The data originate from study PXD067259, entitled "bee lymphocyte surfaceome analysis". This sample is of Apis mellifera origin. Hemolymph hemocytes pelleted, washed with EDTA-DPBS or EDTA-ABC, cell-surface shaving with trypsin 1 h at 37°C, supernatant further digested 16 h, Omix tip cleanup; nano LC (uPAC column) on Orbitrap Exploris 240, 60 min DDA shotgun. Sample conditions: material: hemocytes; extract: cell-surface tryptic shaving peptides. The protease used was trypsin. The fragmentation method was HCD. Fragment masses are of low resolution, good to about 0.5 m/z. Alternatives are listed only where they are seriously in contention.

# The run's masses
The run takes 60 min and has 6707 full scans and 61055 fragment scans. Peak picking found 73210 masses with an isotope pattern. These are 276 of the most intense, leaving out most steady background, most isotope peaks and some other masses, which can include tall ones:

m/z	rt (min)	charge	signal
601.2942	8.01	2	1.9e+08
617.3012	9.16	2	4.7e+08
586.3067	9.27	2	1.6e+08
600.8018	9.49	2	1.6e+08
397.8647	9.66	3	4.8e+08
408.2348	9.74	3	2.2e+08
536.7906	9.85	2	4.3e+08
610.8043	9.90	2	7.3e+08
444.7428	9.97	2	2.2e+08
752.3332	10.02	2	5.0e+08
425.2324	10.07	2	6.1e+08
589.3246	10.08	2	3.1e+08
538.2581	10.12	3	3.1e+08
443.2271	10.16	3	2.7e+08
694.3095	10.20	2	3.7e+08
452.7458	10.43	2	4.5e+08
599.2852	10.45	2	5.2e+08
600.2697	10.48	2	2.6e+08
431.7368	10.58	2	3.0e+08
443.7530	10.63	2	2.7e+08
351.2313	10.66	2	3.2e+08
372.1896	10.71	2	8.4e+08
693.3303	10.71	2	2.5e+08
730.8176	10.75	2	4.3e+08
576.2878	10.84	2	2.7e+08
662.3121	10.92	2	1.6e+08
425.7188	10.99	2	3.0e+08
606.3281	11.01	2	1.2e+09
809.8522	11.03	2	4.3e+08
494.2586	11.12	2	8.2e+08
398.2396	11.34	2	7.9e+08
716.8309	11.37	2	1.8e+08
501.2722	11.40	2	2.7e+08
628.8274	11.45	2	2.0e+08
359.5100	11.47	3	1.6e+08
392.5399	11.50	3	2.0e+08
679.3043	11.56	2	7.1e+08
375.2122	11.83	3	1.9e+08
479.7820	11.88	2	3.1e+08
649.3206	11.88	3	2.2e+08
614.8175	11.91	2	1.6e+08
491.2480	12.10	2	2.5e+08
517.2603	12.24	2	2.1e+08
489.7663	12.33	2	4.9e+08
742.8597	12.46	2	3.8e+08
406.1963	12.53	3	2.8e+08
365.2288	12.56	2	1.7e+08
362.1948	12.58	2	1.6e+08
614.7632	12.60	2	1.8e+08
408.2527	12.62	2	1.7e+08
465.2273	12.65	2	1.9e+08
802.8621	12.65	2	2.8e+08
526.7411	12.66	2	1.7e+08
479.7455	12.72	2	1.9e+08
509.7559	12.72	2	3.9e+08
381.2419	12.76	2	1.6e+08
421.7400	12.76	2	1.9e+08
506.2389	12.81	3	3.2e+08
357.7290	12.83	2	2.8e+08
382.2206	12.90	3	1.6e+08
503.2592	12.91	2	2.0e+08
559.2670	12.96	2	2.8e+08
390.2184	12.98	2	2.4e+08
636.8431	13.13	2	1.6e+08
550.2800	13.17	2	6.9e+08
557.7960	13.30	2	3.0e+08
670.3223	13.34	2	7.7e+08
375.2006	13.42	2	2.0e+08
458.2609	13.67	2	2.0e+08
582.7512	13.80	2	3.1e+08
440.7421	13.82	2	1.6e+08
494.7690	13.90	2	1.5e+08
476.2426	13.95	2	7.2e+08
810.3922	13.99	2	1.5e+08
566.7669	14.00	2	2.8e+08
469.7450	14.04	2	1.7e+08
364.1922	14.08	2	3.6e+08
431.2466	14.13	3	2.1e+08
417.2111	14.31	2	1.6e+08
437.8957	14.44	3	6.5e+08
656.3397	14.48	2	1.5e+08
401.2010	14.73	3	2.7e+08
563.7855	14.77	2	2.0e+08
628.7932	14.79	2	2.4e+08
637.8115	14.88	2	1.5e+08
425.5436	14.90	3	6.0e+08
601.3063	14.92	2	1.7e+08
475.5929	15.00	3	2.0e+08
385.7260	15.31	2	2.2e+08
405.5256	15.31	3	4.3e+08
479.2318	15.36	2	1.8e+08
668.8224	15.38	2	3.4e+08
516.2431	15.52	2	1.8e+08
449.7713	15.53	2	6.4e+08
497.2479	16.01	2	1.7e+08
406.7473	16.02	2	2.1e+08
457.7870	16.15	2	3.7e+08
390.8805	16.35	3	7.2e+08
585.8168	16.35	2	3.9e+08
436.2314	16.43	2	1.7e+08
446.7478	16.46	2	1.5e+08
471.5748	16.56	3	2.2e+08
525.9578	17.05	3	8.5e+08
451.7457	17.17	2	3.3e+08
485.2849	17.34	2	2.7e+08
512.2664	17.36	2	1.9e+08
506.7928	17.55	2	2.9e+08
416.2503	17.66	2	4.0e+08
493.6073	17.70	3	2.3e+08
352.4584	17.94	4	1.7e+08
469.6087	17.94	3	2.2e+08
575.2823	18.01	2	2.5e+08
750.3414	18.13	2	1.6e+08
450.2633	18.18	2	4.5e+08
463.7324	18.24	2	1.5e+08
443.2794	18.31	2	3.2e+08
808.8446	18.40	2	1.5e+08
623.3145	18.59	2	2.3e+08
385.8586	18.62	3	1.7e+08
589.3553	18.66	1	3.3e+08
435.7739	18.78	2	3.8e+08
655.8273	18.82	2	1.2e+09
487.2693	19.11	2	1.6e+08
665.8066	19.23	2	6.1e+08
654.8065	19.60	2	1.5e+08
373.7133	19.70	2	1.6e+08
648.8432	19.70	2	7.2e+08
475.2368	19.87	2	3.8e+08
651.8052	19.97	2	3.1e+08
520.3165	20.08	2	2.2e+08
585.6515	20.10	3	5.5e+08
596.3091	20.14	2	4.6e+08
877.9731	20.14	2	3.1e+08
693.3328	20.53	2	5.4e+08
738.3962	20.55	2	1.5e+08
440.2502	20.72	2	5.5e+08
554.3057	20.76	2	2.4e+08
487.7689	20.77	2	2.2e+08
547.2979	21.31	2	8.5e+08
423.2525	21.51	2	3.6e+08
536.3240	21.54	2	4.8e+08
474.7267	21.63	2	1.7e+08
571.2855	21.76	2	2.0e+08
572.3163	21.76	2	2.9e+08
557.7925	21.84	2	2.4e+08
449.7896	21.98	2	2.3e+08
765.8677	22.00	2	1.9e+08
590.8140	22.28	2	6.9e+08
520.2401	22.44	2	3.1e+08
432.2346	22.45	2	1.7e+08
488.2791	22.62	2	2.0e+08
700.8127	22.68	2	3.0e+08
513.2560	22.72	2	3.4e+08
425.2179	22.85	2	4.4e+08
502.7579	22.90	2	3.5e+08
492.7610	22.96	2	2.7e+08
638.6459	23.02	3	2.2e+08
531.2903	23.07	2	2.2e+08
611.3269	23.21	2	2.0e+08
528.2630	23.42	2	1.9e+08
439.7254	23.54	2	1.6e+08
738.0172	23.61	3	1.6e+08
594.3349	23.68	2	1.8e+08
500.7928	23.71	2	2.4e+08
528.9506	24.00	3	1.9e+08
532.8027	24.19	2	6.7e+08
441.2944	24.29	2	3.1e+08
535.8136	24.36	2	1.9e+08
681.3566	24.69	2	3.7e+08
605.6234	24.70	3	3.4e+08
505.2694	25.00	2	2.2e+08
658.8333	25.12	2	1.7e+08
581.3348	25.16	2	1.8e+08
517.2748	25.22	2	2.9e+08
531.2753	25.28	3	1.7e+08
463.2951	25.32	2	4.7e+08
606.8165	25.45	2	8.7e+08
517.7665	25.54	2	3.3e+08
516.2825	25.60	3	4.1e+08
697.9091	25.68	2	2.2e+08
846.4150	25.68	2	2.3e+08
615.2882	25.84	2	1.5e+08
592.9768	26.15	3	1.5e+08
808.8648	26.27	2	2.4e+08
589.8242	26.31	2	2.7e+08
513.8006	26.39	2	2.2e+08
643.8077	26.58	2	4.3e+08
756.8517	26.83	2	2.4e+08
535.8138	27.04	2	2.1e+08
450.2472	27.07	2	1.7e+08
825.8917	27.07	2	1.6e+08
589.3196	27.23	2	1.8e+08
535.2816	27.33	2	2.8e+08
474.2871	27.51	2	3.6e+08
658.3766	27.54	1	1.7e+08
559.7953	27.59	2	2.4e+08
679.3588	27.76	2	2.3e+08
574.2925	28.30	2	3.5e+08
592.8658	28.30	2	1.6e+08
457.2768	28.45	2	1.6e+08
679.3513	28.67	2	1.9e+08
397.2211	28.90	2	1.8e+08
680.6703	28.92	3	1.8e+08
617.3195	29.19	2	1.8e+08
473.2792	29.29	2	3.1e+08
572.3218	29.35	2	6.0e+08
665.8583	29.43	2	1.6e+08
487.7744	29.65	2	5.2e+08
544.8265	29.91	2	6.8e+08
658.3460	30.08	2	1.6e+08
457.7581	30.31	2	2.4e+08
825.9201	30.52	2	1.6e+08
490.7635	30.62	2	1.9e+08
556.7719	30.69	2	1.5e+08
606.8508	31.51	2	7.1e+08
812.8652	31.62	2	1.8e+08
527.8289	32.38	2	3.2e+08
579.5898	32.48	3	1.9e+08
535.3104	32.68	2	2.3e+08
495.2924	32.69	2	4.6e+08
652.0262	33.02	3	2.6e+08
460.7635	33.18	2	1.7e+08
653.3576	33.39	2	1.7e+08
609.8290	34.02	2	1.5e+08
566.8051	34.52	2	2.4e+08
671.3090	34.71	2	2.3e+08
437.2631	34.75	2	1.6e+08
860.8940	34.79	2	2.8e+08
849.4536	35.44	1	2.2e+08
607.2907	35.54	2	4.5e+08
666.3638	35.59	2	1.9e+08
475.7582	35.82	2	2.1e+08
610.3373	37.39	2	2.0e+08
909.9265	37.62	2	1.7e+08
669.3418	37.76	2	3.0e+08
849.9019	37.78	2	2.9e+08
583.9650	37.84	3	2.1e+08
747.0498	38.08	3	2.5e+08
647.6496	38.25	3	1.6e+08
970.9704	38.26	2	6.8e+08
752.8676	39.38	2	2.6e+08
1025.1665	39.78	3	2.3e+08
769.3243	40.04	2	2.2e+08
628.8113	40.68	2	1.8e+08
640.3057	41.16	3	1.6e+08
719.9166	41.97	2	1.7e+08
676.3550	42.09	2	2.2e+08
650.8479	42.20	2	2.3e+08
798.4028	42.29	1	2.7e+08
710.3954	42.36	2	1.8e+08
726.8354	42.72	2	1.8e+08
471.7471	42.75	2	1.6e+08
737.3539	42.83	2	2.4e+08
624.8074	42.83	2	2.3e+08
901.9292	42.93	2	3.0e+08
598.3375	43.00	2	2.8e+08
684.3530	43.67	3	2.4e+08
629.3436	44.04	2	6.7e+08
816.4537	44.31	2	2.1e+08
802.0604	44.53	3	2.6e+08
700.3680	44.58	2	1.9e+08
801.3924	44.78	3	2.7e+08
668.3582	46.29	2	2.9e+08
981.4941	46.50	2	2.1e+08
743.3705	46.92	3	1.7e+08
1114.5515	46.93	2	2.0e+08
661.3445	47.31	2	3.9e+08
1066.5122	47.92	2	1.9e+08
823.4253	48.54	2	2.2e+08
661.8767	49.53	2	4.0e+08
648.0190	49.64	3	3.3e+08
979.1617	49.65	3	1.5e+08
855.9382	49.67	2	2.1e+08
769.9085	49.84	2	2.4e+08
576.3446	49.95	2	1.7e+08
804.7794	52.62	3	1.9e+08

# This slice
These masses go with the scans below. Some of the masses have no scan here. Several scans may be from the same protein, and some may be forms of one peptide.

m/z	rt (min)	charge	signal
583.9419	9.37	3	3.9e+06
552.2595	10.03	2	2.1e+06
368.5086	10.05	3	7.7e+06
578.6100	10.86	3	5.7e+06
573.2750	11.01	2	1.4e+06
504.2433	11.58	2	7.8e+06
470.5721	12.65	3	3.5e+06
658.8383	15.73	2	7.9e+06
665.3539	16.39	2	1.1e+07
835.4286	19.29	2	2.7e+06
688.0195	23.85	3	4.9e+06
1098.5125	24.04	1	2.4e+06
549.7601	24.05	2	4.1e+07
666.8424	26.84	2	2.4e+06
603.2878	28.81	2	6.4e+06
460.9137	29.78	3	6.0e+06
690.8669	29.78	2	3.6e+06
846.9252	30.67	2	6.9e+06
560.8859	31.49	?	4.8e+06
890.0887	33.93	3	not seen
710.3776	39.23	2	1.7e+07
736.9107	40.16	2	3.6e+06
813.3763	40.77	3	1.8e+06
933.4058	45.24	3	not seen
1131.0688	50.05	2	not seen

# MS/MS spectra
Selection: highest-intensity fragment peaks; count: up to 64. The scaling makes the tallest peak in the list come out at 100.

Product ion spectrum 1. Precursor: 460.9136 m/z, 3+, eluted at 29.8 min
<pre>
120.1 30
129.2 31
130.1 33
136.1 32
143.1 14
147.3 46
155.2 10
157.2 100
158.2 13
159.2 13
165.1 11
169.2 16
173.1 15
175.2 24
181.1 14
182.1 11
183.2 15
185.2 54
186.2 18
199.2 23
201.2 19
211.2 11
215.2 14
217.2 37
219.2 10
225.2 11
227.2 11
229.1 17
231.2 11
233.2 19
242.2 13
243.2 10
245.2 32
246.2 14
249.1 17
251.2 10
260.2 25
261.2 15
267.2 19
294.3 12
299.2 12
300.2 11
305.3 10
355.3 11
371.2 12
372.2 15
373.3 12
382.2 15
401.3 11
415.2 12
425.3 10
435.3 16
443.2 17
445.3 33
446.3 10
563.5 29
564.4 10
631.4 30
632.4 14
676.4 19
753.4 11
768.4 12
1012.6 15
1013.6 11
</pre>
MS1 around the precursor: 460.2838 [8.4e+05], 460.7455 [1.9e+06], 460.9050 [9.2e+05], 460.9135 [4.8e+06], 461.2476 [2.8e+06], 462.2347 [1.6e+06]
Likeliest peptide: LAALDEHWGQLK
Probability correct: 0.99
Ions assigned: 129.2: y1-H2O, 147.3: y1, 157.2: a2, 159.2: imm. W, 185.2: b2, 242.2: y2-H2O, 260.2: y2, 445.3: y4, 446.3: y4 isotope, 563.5: y9++, 631.4: y5, 632.4: y5 isotope, 768.4: y6, 1012.6: y8, 1013.6: y8 isotope

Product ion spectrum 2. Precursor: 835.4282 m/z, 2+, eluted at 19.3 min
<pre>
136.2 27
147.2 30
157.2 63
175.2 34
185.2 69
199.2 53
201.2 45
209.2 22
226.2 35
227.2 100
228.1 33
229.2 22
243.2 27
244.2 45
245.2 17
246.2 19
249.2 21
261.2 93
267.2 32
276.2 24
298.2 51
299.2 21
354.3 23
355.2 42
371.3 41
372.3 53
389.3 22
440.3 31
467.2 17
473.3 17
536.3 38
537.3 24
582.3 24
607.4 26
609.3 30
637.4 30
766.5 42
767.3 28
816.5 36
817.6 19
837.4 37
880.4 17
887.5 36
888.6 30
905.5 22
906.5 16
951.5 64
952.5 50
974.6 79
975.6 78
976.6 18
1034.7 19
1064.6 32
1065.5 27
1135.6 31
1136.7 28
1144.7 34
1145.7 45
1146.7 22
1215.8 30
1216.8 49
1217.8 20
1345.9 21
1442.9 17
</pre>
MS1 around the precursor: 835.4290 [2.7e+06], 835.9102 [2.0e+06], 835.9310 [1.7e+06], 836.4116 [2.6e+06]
Likeliest peptide: VEPEAGLSASQQNLAR
Probability correct: 0.90
Ions assigned: 157.2: y1-H2O, 175.2: y1, 201.2: a2, 246.2: y2, 298.2: a3, 473.3: y4, 816.5: y7, 817.6: y7 isotope, 887.5: y8, 974.6: y9, 1144.7: y11, 1215.8: y12

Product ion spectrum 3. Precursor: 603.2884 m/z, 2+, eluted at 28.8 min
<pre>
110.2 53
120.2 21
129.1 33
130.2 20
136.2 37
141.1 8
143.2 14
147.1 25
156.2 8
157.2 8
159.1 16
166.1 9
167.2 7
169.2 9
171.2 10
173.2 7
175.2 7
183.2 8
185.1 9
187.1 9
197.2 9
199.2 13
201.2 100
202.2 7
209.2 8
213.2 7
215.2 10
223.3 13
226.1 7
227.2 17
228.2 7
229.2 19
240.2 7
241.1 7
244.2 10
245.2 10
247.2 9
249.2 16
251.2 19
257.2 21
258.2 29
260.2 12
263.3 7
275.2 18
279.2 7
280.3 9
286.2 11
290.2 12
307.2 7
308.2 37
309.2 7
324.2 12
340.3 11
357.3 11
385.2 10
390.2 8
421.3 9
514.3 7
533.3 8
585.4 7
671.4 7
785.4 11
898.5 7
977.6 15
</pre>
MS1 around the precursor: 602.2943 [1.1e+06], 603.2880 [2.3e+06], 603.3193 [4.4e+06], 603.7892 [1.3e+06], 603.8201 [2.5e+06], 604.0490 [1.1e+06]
Likeliest peptide: DIADEESWIK
Probability correct: 0.90
Ions assigned: 129.1: y1-H2O, 147.1: y1, 159.1: imm. W, 201.2: a2, 229.2: b2, 260.2: y2, 533.3: y4, 977.6: y8

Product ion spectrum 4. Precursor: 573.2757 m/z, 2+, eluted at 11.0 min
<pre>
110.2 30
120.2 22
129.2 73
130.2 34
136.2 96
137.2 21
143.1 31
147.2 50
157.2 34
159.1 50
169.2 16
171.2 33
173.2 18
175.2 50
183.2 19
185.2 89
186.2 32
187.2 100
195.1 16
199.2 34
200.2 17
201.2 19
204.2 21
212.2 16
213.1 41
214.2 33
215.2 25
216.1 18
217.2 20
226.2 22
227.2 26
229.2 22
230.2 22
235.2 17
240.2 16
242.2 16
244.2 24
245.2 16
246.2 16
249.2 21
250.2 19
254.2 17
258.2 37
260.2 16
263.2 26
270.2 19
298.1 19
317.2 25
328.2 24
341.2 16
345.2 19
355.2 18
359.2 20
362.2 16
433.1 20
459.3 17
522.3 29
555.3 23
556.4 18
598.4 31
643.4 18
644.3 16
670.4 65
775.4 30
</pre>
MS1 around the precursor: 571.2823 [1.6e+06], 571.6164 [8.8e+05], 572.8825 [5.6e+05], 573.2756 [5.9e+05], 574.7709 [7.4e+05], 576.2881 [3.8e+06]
Likeliest peptide: DAALNNDDLGK
Probability correct: 0.85
Ions assigned: 129.2: y1-H2O, 147.2: y1, 159.1: a2, 169.2: b2-H2O, 187.2: b2, 204.2: y2, 230.2: a3, 240.2: b3-H2O, 258.2: b3, 317.2: y3, 643.4: y6-H2O, 775.4: y7

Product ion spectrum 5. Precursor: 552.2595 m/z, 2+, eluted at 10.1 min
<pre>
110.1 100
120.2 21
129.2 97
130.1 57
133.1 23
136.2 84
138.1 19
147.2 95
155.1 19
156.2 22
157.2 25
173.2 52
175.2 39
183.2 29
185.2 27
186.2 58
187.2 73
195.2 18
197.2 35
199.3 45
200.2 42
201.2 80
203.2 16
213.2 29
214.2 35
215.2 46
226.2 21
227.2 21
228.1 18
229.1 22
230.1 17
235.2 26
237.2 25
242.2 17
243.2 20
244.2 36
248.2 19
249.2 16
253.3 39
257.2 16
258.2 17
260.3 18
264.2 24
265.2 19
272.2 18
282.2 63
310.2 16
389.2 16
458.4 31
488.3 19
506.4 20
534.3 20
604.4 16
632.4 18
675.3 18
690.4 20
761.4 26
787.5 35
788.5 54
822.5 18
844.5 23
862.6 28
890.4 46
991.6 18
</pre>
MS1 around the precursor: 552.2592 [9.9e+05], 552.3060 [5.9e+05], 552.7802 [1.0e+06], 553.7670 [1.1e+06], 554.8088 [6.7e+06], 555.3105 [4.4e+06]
Likeliest peptide: SGHFDADNIK
Probability correct: 0.98
Ions assigned: 110.1: imm. H, 120.2: imm. F, 129.2: y1-H2O, 147.2: y1, 242.2: y2-H2O, 243.2: y2-NH3, 260.3: y2, 264.2: b3-H2O, 282.2: b3, 675.3: y6, 822.5: y7, 844.5: b8

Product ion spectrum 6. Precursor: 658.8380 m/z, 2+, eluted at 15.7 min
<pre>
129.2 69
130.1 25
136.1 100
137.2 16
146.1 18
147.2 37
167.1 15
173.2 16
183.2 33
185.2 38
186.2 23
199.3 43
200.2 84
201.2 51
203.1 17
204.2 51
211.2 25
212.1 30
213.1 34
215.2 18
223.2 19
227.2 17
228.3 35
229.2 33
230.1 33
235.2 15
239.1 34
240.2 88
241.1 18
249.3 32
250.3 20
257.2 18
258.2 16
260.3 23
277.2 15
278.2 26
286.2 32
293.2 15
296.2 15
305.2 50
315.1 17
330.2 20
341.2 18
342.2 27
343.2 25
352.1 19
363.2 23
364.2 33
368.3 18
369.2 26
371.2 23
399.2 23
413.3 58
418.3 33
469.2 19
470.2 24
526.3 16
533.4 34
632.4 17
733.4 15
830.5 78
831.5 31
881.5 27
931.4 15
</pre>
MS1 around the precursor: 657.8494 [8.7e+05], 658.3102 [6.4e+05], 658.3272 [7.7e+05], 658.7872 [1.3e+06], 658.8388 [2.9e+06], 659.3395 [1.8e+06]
Likeliest peptide: QQETPTVDITGK
Probability correct: 0.99
Ions assigned: 129.2: y1-H2O, 147.2: y1, 204.2: y2, 239.1: b2-H2O, 240.2: b2-NH3, 257.2: b2, 305.2: y3, 368.3: b3-H2O, 369.2: b3-NH3, 418.3: y4, 469.2: b4-H2O, 470.2: b4-NH3, 533.4: y5, 632.4: y6, 733.4: y7, 830.5: y8, 831.5: y8 isotope, 881.5: b8-H2O, 931.4: y9

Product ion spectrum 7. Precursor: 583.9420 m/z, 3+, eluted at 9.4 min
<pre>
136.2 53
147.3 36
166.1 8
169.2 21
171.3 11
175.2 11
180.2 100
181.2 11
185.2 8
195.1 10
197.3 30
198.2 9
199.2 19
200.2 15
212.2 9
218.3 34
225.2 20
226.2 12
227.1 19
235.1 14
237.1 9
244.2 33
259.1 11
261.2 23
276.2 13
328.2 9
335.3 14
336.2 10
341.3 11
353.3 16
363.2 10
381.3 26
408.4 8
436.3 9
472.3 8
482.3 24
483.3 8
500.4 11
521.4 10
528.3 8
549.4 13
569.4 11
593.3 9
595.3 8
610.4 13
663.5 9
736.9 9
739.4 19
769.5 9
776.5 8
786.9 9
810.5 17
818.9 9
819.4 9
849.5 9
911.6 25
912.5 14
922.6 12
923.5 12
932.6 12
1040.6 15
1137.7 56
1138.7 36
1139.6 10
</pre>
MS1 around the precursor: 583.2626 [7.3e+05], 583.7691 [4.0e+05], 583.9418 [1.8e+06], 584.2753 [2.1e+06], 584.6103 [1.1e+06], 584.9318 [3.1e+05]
Likeliest peptide: LM[+15.9949]QSHPETAEQTYAK
Probability correct: 0.99
Ions assigned: 136.2: imm. Y, 147.3: y1, 218.3: y2, 261.2: b2, 381.3: y3, 482.3: y4, 483.3: y4 isotope, 569.4: y10++, 610.4: y5, 739.4: y6, 810.5: y7, 818.9: y14++, 911.6: y8, 912.5: y8 isotope, 1040.6: y9, 1137.7: y10, 1138.7: y10 isotope

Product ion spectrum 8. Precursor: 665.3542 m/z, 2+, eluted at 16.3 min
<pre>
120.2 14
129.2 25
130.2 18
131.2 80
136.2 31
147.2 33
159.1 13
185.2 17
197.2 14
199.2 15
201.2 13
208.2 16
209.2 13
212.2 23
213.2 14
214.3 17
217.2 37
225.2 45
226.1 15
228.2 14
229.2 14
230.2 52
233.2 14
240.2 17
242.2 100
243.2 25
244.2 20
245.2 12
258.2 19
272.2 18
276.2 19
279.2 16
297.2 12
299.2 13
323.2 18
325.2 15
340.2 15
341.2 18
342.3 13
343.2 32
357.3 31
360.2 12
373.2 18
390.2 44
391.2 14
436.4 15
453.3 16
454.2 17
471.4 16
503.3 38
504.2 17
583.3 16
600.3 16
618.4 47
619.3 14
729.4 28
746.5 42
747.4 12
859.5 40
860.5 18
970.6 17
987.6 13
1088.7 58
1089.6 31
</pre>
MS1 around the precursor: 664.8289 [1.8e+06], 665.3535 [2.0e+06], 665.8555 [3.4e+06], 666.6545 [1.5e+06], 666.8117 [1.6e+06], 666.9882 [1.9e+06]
Likeliest peptide: IQTQIQDLNEK
Probability correct: 0.99
Ions assigned: 129.2: y1-H2O, 147.2: y1, 214.3: a2, 225.2: b2-NH3, 242.2: b2, 276.2: y2, 325.2: b3-H2O, 343.2: b3, 373.2: y3-NH3, 390.2: y3, 391.2: y3 isotope, 453.3: b4-H2O, 454.2: b4-NH3, 471.4: b4, 503.3: y4, 504.2: y4 isotope, 618.4: y5, 619.3: y5 isotope, 729.4: y6-NH3, 746.5: y6, 747.4: y6 isotope, 859.5: y7, 860.5: y7 isotope, 970.6: y8-NH3, 987.6: y8, 1088.7: y9, 1089.6: y9 isotope

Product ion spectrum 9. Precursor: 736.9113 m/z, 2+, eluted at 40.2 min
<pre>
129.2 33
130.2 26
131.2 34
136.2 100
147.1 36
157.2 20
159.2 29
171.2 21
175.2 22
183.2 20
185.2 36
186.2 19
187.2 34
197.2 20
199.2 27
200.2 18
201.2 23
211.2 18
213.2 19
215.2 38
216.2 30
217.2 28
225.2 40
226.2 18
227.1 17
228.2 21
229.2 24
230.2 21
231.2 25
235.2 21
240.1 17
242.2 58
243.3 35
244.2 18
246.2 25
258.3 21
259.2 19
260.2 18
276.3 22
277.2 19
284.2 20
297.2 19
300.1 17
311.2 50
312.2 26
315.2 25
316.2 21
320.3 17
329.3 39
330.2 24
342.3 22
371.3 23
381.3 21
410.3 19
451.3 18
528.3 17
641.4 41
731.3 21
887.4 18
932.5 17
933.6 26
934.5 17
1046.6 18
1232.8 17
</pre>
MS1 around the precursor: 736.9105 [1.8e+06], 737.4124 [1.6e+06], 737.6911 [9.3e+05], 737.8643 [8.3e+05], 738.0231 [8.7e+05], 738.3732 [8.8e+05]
Likeliest peptide: IQSVLAMGGNLIEK
Probability correct: 0.90
Ions assigned: 129.2: y1-H2O, 147.1: y1, 225.2: b2-NH3, 242.2: b2, 258.3: y2-H2O, 276.3: y2, 311.2: b3-H2O, 329.3: b3, 371.3: y3-H2O, 410.3: b4-H2O, 932.5: y9

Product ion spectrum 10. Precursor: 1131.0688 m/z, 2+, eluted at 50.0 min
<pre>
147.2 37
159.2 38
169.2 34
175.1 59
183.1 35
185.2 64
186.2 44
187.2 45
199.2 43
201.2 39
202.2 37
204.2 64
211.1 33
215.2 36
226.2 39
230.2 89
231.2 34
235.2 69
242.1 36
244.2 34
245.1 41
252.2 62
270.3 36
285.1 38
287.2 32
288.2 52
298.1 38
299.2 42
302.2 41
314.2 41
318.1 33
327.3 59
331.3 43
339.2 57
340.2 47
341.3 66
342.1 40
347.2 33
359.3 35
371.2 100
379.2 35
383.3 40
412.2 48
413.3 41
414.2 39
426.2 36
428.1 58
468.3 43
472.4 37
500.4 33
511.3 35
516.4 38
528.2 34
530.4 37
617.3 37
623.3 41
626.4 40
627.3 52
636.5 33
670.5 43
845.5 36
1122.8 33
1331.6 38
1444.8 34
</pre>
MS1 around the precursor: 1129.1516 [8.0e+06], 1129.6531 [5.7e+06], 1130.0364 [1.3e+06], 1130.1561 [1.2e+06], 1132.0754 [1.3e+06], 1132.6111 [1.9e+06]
Likeliest peptide: MGLVASEELASDVTGAEALLER
Probability correct: 0.70
Ions assigned: 175.1: y1, 302.2: b3, 383.3: b4-H2O, 472.4: b5, 530.4: y4, 1331.6: y13, 1444.8: y14

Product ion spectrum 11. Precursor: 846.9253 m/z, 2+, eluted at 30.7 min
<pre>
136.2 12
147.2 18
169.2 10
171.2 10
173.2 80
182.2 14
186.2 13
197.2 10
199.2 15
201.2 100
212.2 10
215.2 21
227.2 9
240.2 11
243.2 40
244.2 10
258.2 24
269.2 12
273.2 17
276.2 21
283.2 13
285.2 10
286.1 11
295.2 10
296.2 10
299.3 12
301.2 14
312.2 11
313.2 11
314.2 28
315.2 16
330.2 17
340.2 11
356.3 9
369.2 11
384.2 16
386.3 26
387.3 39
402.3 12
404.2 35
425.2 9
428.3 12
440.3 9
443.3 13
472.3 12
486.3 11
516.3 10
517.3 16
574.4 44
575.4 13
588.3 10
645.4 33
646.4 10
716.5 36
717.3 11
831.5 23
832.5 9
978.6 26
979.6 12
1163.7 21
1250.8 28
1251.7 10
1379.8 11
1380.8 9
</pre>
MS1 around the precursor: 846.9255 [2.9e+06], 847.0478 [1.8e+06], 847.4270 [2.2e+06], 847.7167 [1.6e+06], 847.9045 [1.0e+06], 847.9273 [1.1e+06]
Likeliest peptide: SLIESGQFDAAGIQEK
Probability correct: 0.99
Ions assigned: 147.2: y1, 173.2: a2, 201.2: b2, 258.2: y2-H2O, 276.2: y2, 314.2: b3, 386.3: y3-H2O, 387.3: y3-NH3, 404.2: y3, 425.2: b4-H2O, 443.3: b4, 517.3: y4, 574.4: y5, 575.4: y5 isotope, 645.4: y6, 646.4: y6 isotope, 716.5: y7, 717.3: y7 isotope, 831.5: y8, 832.5: y8 isotope, 978.6: y9, 979.6: y9 isotope, 1163.7: y11, 1250.8: y12, 1251.7: y12 isotope, 1379.8: y13, 1380.8: y13 isotope

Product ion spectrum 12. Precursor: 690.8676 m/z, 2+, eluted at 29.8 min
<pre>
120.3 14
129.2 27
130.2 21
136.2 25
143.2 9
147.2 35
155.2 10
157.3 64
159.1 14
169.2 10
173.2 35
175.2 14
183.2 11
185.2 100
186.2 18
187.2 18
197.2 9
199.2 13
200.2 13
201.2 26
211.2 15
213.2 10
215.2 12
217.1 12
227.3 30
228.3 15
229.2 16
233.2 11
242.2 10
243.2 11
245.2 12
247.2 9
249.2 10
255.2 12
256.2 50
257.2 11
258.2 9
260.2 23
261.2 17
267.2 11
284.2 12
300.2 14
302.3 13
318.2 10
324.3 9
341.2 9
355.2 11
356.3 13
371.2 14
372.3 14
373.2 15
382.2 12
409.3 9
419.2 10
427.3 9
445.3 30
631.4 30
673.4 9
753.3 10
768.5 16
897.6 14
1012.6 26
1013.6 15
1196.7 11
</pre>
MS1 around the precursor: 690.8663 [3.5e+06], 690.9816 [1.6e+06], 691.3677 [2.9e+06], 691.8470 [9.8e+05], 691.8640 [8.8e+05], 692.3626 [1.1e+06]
Same neutral mass as scan 1, at another charge and at about the same time. Shared peaks include that scan's b2, y1, y2, y4, y5, y6 and y8.
Likeliest peptide: LAALDEHWGQLK
Probability correct: 0.99
Ions assigned: 129.2: y1-H2O, 147.2: y1, 157.3: a2, 159.1: imm. W, 185.2: b2, 242.2: y2-H2O, 243.2: y2-NH3, 256.2: b3, 260.2: y2, 341.2: a4, 427.3: y4-H2O, 445.3: y4, 631.4: y5, 768.5: y6, 897.6: y7, 1012.6: y8, 1013.6: y8 isotope, 1196.7: y10

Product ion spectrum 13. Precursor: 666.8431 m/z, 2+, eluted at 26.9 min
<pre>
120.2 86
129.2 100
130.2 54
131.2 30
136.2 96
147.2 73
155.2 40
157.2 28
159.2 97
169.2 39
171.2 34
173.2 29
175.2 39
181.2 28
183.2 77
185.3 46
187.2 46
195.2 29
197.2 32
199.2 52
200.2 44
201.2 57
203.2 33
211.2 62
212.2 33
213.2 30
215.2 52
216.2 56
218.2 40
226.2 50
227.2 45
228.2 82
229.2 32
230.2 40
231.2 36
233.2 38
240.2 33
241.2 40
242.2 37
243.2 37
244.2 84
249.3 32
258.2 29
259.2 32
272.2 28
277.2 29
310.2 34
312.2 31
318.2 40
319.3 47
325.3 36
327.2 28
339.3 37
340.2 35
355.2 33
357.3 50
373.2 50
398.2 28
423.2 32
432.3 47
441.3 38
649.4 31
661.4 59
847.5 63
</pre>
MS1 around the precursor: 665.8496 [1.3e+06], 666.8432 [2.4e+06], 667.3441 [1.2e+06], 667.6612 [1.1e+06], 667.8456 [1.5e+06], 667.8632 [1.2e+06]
Likeliest peptide: INEEWTQLTAK
Probability correct: 0.99
Ions assigned: 129.2: y1-H2O, 147.2: y1, 159.2: imm. W, 211.2: b2-NH3, 218.2: y2, 228.2: b2, 319.3: y3, 339.3: b3-H2O, 357.3: b3, 432.3: y4, 661.4: y6, 847.5: y7

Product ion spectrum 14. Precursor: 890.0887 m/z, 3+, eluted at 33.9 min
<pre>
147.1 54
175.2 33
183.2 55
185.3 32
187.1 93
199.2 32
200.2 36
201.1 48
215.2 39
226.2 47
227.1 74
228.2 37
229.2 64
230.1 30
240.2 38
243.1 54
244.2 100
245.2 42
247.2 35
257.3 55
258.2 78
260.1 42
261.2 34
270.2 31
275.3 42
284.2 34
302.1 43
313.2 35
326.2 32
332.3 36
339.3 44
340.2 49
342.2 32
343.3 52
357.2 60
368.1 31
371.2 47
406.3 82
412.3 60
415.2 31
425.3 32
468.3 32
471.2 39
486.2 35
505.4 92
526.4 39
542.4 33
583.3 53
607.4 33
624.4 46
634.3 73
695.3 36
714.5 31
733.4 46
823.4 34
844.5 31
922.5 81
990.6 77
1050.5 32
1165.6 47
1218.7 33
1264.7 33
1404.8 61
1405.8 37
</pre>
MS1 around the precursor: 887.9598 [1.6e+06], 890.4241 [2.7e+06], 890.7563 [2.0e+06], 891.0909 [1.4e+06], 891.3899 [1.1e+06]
Likeliest peptide: DKENHAQVQDVGEDLEQVEVMQK
Probability correct: 0.99
Ions assigned: 147.1: y1, 187.1: b3++, 226.2: b2-H2O, 244.2: b2, 257.3: y2-H2O, 275.3: y2, 406.3: y3, 412.3: b7++, 505.4: y4, 583.3: b10++, 624.4: b5, 634.3: y5, 695.3: b6, 733.4: y6, 823.4: b7, 922.5: b8, 990.6: y8, 1050.5: b9, 1165.6: b10, 1218.7: y10, 1264.7: b11, 1404.8: y12, 1405.8: y12 isotope

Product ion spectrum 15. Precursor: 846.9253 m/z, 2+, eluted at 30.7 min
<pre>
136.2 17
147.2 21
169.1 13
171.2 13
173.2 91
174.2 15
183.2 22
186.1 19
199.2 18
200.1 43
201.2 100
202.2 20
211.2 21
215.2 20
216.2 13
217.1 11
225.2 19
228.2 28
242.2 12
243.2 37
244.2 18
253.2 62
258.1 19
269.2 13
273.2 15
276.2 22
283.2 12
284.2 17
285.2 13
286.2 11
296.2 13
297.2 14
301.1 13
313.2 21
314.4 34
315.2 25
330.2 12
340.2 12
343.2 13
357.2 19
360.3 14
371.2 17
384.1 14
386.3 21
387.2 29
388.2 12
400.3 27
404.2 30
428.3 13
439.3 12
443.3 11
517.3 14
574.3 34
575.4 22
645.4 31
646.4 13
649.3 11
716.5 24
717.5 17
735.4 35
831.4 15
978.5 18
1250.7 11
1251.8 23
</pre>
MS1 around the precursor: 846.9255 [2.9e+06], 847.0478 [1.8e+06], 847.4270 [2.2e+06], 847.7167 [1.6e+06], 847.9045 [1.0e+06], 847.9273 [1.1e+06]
The same precursor as scan 11 and at about the same time. Shared peaks include scan 11's y3, y4, y5, y6, y7, y8, y9 and y12.
Likeliest peptide: SLIESGQFDAAGIQEK
Probability correct: 0.99
Ions assigned: 147.2: y1, 173.2: a2, 183.2: b2-H2O, 201.2: b2, 258.1: y2-H2O, 276.2: y2, 296.2: b3-H2O, 314.4: b3, 386.3: y3-H2O, 387.2: y3-NH3, 404.2: y3, 443.3: b4, 517.3: y4, 574.3: y5, 645.4: y6, 646.4: y6 isotope, 716.5: y7, 831.4: y8, 978.5: y9, 1250.7: y12

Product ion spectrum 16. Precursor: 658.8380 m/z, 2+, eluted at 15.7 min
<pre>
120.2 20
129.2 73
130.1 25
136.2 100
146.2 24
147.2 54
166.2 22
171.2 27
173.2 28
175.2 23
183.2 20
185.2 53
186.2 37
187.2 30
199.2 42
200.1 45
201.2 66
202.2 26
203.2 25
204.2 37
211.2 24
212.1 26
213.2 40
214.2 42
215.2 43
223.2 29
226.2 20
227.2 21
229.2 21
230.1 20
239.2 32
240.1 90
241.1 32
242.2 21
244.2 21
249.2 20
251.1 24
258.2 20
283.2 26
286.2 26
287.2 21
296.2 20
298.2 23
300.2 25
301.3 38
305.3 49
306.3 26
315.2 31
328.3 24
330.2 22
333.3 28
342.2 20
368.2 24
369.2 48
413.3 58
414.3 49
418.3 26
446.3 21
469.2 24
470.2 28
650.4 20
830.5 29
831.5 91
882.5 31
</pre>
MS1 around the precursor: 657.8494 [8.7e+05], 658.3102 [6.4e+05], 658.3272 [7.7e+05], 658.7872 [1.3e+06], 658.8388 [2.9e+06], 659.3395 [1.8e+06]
The same precursor as scan 6 and at about the same time. The peaks in common include that scan's y1, y2, y3, y4 and y8.
Likeliest peptide: QQETPTVDITGK
Probability correct: 0.90
Ions assigned: 129.2: y1-H2O, 147.2: y1, 204.2: y2, 229.2: a2, 239.2: b2-H2O, 240.1: b2-NH3, 305.3: y3, 368.2: b3-H2O, 369.2: b3-NH3, 418.3: y4, 469.2: b4-H2O, 470.2: b4-NH3, 830.5: y8

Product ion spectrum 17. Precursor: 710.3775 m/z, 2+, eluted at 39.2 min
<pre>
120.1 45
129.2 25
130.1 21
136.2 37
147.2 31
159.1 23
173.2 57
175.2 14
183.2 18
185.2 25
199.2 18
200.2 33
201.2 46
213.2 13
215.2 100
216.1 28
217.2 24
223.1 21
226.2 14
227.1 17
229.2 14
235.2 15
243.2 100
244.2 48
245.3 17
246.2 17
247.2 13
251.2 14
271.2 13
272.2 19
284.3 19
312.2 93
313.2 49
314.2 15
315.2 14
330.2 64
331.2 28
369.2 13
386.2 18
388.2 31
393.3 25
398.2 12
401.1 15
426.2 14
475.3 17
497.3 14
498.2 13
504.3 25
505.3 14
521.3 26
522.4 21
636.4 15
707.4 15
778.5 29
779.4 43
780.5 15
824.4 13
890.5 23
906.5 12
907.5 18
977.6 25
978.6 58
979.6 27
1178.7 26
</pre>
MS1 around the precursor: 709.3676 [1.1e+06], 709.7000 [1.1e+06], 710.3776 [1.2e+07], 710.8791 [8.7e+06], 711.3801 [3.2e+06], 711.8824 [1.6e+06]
Likeliest peptide: IESIAQAADQFVK
Probability correct: 0.99
Ions assigned: 120.1: imm. F, 129.2: y1-H2O, 147.2: y1, 215.2: a2, 229.2: y2-NH3, 243.2: b2, 246.2: y2, 312.2: b3-H2O, 330.2: b3, 393.3: y3, 504.3: y4-NH3, 521.3: y4, 636.4: y5, 707.4: y6, 778.5: y7, 906.5: y8, 977.6: y9

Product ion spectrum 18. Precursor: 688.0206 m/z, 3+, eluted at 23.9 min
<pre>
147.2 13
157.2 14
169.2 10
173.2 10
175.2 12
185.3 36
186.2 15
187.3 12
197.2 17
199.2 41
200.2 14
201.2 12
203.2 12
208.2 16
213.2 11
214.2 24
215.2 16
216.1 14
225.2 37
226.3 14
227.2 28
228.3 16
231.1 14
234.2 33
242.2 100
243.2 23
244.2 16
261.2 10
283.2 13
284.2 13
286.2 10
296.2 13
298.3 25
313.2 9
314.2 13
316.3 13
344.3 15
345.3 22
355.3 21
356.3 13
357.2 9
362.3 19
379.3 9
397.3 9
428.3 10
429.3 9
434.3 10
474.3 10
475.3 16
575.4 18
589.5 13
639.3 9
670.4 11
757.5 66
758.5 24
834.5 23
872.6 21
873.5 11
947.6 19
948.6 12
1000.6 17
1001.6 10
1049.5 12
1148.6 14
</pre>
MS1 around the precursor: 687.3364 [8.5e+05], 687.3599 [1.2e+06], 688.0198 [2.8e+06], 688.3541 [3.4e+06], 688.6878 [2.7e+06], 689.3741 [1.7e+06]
Likeliest peptide: LQLATEENYKDPANIQSK
Probability correct: 0.99
Ions assigned: 147.2: y1, 214.2: a2, 225.2: b2-NH3, 234.2: y2, 242.2: b2, 344.3: y3-H2O, 345.3: y3-NH3, 355.3: b3, 362.3: y3, 379.3: y7++, 475.3: y4, 589.5: y5, 639.3: y11++ or b6-NH3, 757.5: y7, 758.5: y7 isotope, 872.6: y8, 873.5: y8 isotope, 1000.6: y9, 1001.6: y9 isotope

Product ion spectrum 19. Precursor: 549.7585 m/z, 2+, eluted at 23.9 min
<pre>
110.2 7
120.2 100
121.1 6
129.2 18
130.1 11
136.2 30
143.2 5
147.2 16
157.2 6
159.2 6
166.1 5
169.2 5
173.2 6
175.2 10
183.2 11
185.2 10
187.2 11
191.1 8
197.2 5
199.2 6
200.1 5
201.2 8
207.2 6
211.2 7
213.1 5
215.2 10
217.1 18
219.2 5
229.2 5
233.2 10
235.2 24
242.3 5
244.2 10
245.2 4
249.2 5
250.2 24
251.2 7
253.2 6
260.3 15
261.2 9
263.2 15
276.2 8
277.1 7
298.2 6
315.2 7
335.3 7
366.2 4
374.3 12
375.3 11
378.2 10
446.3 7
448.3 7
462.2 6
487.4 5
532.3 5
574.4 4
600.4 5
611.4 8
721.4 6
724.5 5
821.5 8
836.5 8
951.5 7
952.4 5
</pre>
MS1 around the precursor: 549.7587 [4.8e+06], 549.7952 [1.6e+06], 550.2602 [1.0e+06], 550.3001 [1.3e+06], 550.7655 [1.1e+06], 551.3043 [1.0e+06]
Likeliest peptide: FDDFQADLK
Probability correct: 0.99
Ions assigned: 129.2: y1-H2O, 147.2: y1, 235.2: a2, 242.3: y2-H2O, 260.3: y2, 263.2: b2, 375.3: y3, 378.2: b3, 446.3: y4, 574.4: y5, 721.4: y6, 724.5: b6, 836.5: y7, 951.5: y8, 952.4: b8

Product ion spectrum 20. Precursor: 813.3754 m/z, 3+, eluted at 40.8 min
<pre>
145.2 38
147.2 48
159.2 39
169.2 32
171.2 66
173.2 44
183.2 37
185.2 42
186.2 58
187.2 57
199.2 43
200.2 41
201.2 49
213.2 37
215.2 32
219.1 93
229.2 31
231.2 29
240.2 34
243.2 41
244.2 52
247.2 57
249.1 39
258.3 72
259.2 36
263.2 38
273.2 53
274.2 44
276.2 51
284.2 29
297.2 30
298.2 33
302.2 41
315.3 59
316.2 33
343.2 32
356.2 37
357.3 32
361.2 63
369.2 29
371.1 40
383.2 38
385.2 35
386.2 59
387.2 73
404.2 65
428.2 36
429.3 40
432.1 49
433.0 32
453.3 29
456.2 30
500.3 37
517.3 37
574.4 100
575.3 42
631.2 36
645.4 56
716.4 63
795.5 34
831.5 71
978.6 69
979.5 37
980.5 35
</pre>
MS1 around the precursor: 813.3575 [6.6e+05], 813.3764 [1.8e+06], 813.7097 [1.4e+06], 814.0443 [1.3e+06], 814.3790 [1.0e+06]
Against scan 11, this peptide measures about 745.27 Da heavier. The peaks in common include scan 11's y2, y3, y4, y5, y6, y7, y8 and y9.
Likeliest peptide: DMNAQADSLIESGQFDAAGIQEK
Probability correct: 0.99
Ions assigned: 147.2: y1, 219.1: a2, 247.2: b2, 276.2: y2, 361.2: b3, 404.2: y3, 432.1: b4, 517.3: y4, 574.4: y5, 575.3: y5 isotope, 631.2: b6, 645.4: y6, 716.4: y7, 831.5: y8, 978.6: y9, 979.5: y9 isotope

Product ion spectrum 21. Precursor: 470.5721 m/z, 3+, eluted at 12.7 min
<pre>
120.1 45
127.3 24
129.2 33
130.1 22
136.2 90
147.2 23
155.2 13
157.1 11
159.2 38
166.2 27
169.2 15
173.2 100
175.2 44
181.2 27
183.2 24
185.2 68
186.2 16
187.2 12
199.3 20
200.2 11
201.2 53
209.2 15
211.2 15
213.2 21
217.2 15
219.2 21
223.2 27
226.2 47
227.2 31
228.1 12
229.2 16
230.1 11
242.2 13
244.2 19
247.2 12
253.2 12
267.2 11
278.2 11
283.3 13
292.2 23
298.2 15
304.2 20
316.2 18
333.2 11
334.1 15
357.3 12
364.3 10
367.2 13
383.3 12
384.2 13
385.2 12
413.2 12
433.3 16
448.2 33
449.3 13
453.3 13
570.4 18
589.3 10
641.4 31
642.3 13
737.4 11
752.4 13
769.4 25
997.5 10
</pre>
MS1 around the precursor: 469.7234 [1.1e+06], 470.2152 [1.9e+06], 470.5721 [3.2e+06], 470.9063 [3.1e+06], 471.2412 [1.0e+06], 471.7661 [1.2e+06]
Likeliest peptide: LVEADIQAHEER
Probability correct: 0.99
Ions assigned: 157.1: y1-H2O, 175.2: y1, 185.2: a2, 213.2: b2, 217.2: y3++, 304.2: y2, 413.2: b4, 433.3: y3, 570.4: y4, 641.4: y5, 642.3: y5 isotope, 752.4: y6-NH3 or b7-NH3, 769.4: y6 or b7, 997.5: y8

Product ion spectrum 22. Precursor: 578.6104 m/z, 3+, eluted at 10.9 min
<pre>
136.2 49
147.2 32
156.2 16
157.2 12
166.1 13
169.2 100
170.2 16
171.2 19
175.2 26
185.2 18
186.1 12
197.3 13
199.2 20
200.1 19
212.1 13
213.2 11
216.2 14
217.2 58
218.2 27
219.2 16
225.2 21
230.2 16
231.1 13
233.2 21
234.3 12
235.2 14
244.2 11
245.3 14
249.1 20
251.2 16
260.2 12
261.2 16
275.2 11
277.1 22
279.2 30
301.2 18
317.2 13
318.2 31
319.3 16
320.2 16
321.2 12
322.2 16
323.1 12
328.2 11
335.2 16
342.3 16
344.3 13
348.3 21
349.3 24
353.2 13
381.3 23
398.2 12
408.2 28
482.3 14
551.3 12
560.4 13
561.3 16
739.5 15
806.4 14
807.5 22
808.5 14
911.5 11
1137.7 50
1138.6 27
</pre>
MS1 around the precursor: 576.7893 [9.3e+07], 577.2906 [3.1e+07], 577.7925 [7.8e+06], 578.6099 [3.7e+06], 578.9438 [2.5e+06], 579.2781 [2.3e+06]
Against scan 7, this peptide measures about 15.99 Da lighter. The peaks in common include that scan's y1, y3, y4, y6, y8 and y10. Moved by the same mass: scan 7's b2 to 245.3.
Likeliest peptide: LMQSHPETAEQTYAK
Probability correct: 0.99
Ions assigned: 136.2: imm. Y, 147.2: y1, 217.2: a2, 245.3: b2, 381.3: y3, 482.3: y4, 739.5: y6, 911.5: y8, 1137.7: y10, 1138.6: y10 isotope

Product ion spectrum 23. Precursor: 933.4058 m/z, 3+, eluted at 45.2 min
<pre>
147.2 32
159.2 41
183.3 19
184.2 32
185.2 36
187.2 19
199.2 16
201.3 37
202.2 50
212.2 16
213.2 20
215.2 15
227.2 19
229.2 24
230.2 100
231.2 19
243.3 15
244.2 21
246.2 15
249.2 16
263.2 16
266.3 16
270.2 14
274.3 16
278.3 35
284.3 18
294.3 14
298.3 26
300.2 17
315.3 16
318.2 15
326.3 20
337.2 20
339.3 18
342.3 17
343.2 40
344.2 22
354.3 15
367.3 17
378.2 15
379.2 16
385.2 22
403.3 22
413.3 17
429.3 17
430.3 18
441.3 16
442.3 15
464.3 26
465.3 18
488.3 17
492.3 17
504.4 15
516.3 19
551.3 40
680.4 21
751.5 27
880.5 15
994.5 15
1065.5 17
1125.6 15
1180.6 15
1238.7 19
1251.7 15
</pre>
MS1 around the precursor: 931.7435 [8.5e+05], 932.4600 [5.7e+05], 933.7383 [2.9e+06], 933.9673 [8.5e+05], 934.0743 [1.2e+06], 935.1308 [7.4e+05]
Likeliest peptide: NDLDDSLQAHQYFADANEAESWMK
Probability correct: 0.99
Ions assigned: 147.2: y1, 159.2: imm. W, 202.2: a2, 212.2: b2-H2O, 230.2: b2, 278.3: y2, 315.3: a3, 326.3: b3-NH3, 343.2: b3, 430.3: a4, 464.3: y3, 551.3: y4, 680.4: y5, 751.5: y6, 880.5: y7, 994.5: y8, 1065.5: y9, 1180.6: y10, 1251.7: y11

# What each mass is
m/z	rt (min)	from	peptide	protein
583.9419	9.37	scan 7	LM[+15.9949]QSHPETAEQTYAK	Spectrin alpha chain isoform X1 (A0A7M7IGA1)
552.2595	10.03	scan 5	SGHFDADNIK	Spectrin alpha chain isoform X1 (A0A7M7IGA1)
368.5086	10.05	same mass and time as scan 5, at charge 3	SGHFDADNIK	Spectrin alpha chain isoform X1 (A0A7M7IGA1)
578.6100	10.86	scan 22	LMQSHPETAEQTYAK	Spectrin alpha chain isoform X1 (A0A7M7IGA1)
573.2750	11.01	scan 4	DAALNNDDLGK	Spectrin alpha chain isoform X1 (A0A7M7IGA1)
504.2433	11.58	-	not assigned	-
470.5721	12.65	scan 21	LVEADIQAHEER	Spectrin alpha chain isoform X1 (A0A7M7IGA1)
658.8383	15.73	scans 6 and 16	QQETPTVDITGK	Spectrin alpha chain isoform X1 (A0A7M7IGA1)
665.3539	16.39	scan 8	IQTQIQDLNEK	Spectrin alpha chain isoform X1 (A0A7M7IGA1)
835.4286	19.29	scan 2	VEPEAGLSASQQNLAR	Spectrin alpha chain isoform X1 (A0A7M7IGA1)
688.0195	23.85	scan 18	LQLATEENYKDPANIQSK	Spectrin alpha chain isoform X1 (A0A7M7IGA1)
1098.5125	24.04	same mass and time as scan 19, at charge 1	FDDFQADLK	Spectrin alpha chain isoform X1 (A0A7M7IGA1)
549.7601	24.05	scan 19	FDDFQADLK	Spectrin alpha chain isoform X1 (A0A7M7IGA1)
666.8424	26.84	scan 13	INEEWTQLTAK	Spectrin alpha chain isoform X1 (A0A7M7IGA1)
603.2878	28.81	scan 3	DIADEESWIK	Spectrin alpha chain isoform X1 (A0A7M7IGA1)
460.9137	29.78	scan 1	LAALDEHWGQLK	Spectrin alpha chain isoform X1 (A0A7M7IGA1)
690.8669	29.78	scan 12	LAALDEHWGQLK	Spectrin alpha chain isoform X1 (A0A7M7IGA1)
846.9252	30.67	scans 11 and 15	SLIESGQFDAAGIQEK	Spectrin alpha chain isoform X1 (A0A7M7IGA1)
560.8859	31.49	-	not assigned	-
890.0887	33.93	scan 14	DKENHAQVQDVGEDLEQVEVMQK	Spectrin alpha chain isoform X1 (A0A7M7IGA1)
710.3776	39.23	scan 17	IESIAQAADQFVK	Spectrin alpha chain isoform X1 (A0A7M7IGA1)
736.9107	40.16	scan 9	IQSVLAMGGNLIEK	Spectrin alpha chain isoform X1 (A0A7M7IGA1)
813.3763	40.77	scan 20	DMNAQADSLIESGQFDAAGIQEK	Spectrin alpha chain isoform X1 (A0A7M7IGA1)
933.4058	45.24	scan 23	NDLDDSLQAHQYFADANEAESWMK	Spectrin alpha chain isoform X1 (A0A7M7IGA1)
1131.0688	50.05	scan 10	MGLVASEELASDVTGAEALLER (uncertain)	Spectrin alpha chain isoform X1 (A0A7M7IGA1), if the peptide is right

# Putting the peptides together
- Scans 1, 2, 3, 4, 5, 6, 7, 8, 9, 11, 12, 13, 14, 15, 16, 17, 18, 19, 20, 21, 22 and 23: 18 peptides of Spectrin alpha chain isoform X1 (551291, A0A7M7IGA1). These scans cover residues 738-760, 869-880, 888-911, 962-973, 1028-1043, 1095-1117, 1119-1127, 1155-1165, 1204-1214, 1250-1264, 1268-1278, 1537-1554, 1572-1585, 1668-1679, 1682-1704 and 1738-1747 of its 2433 residues. Scan 10 may belong here too.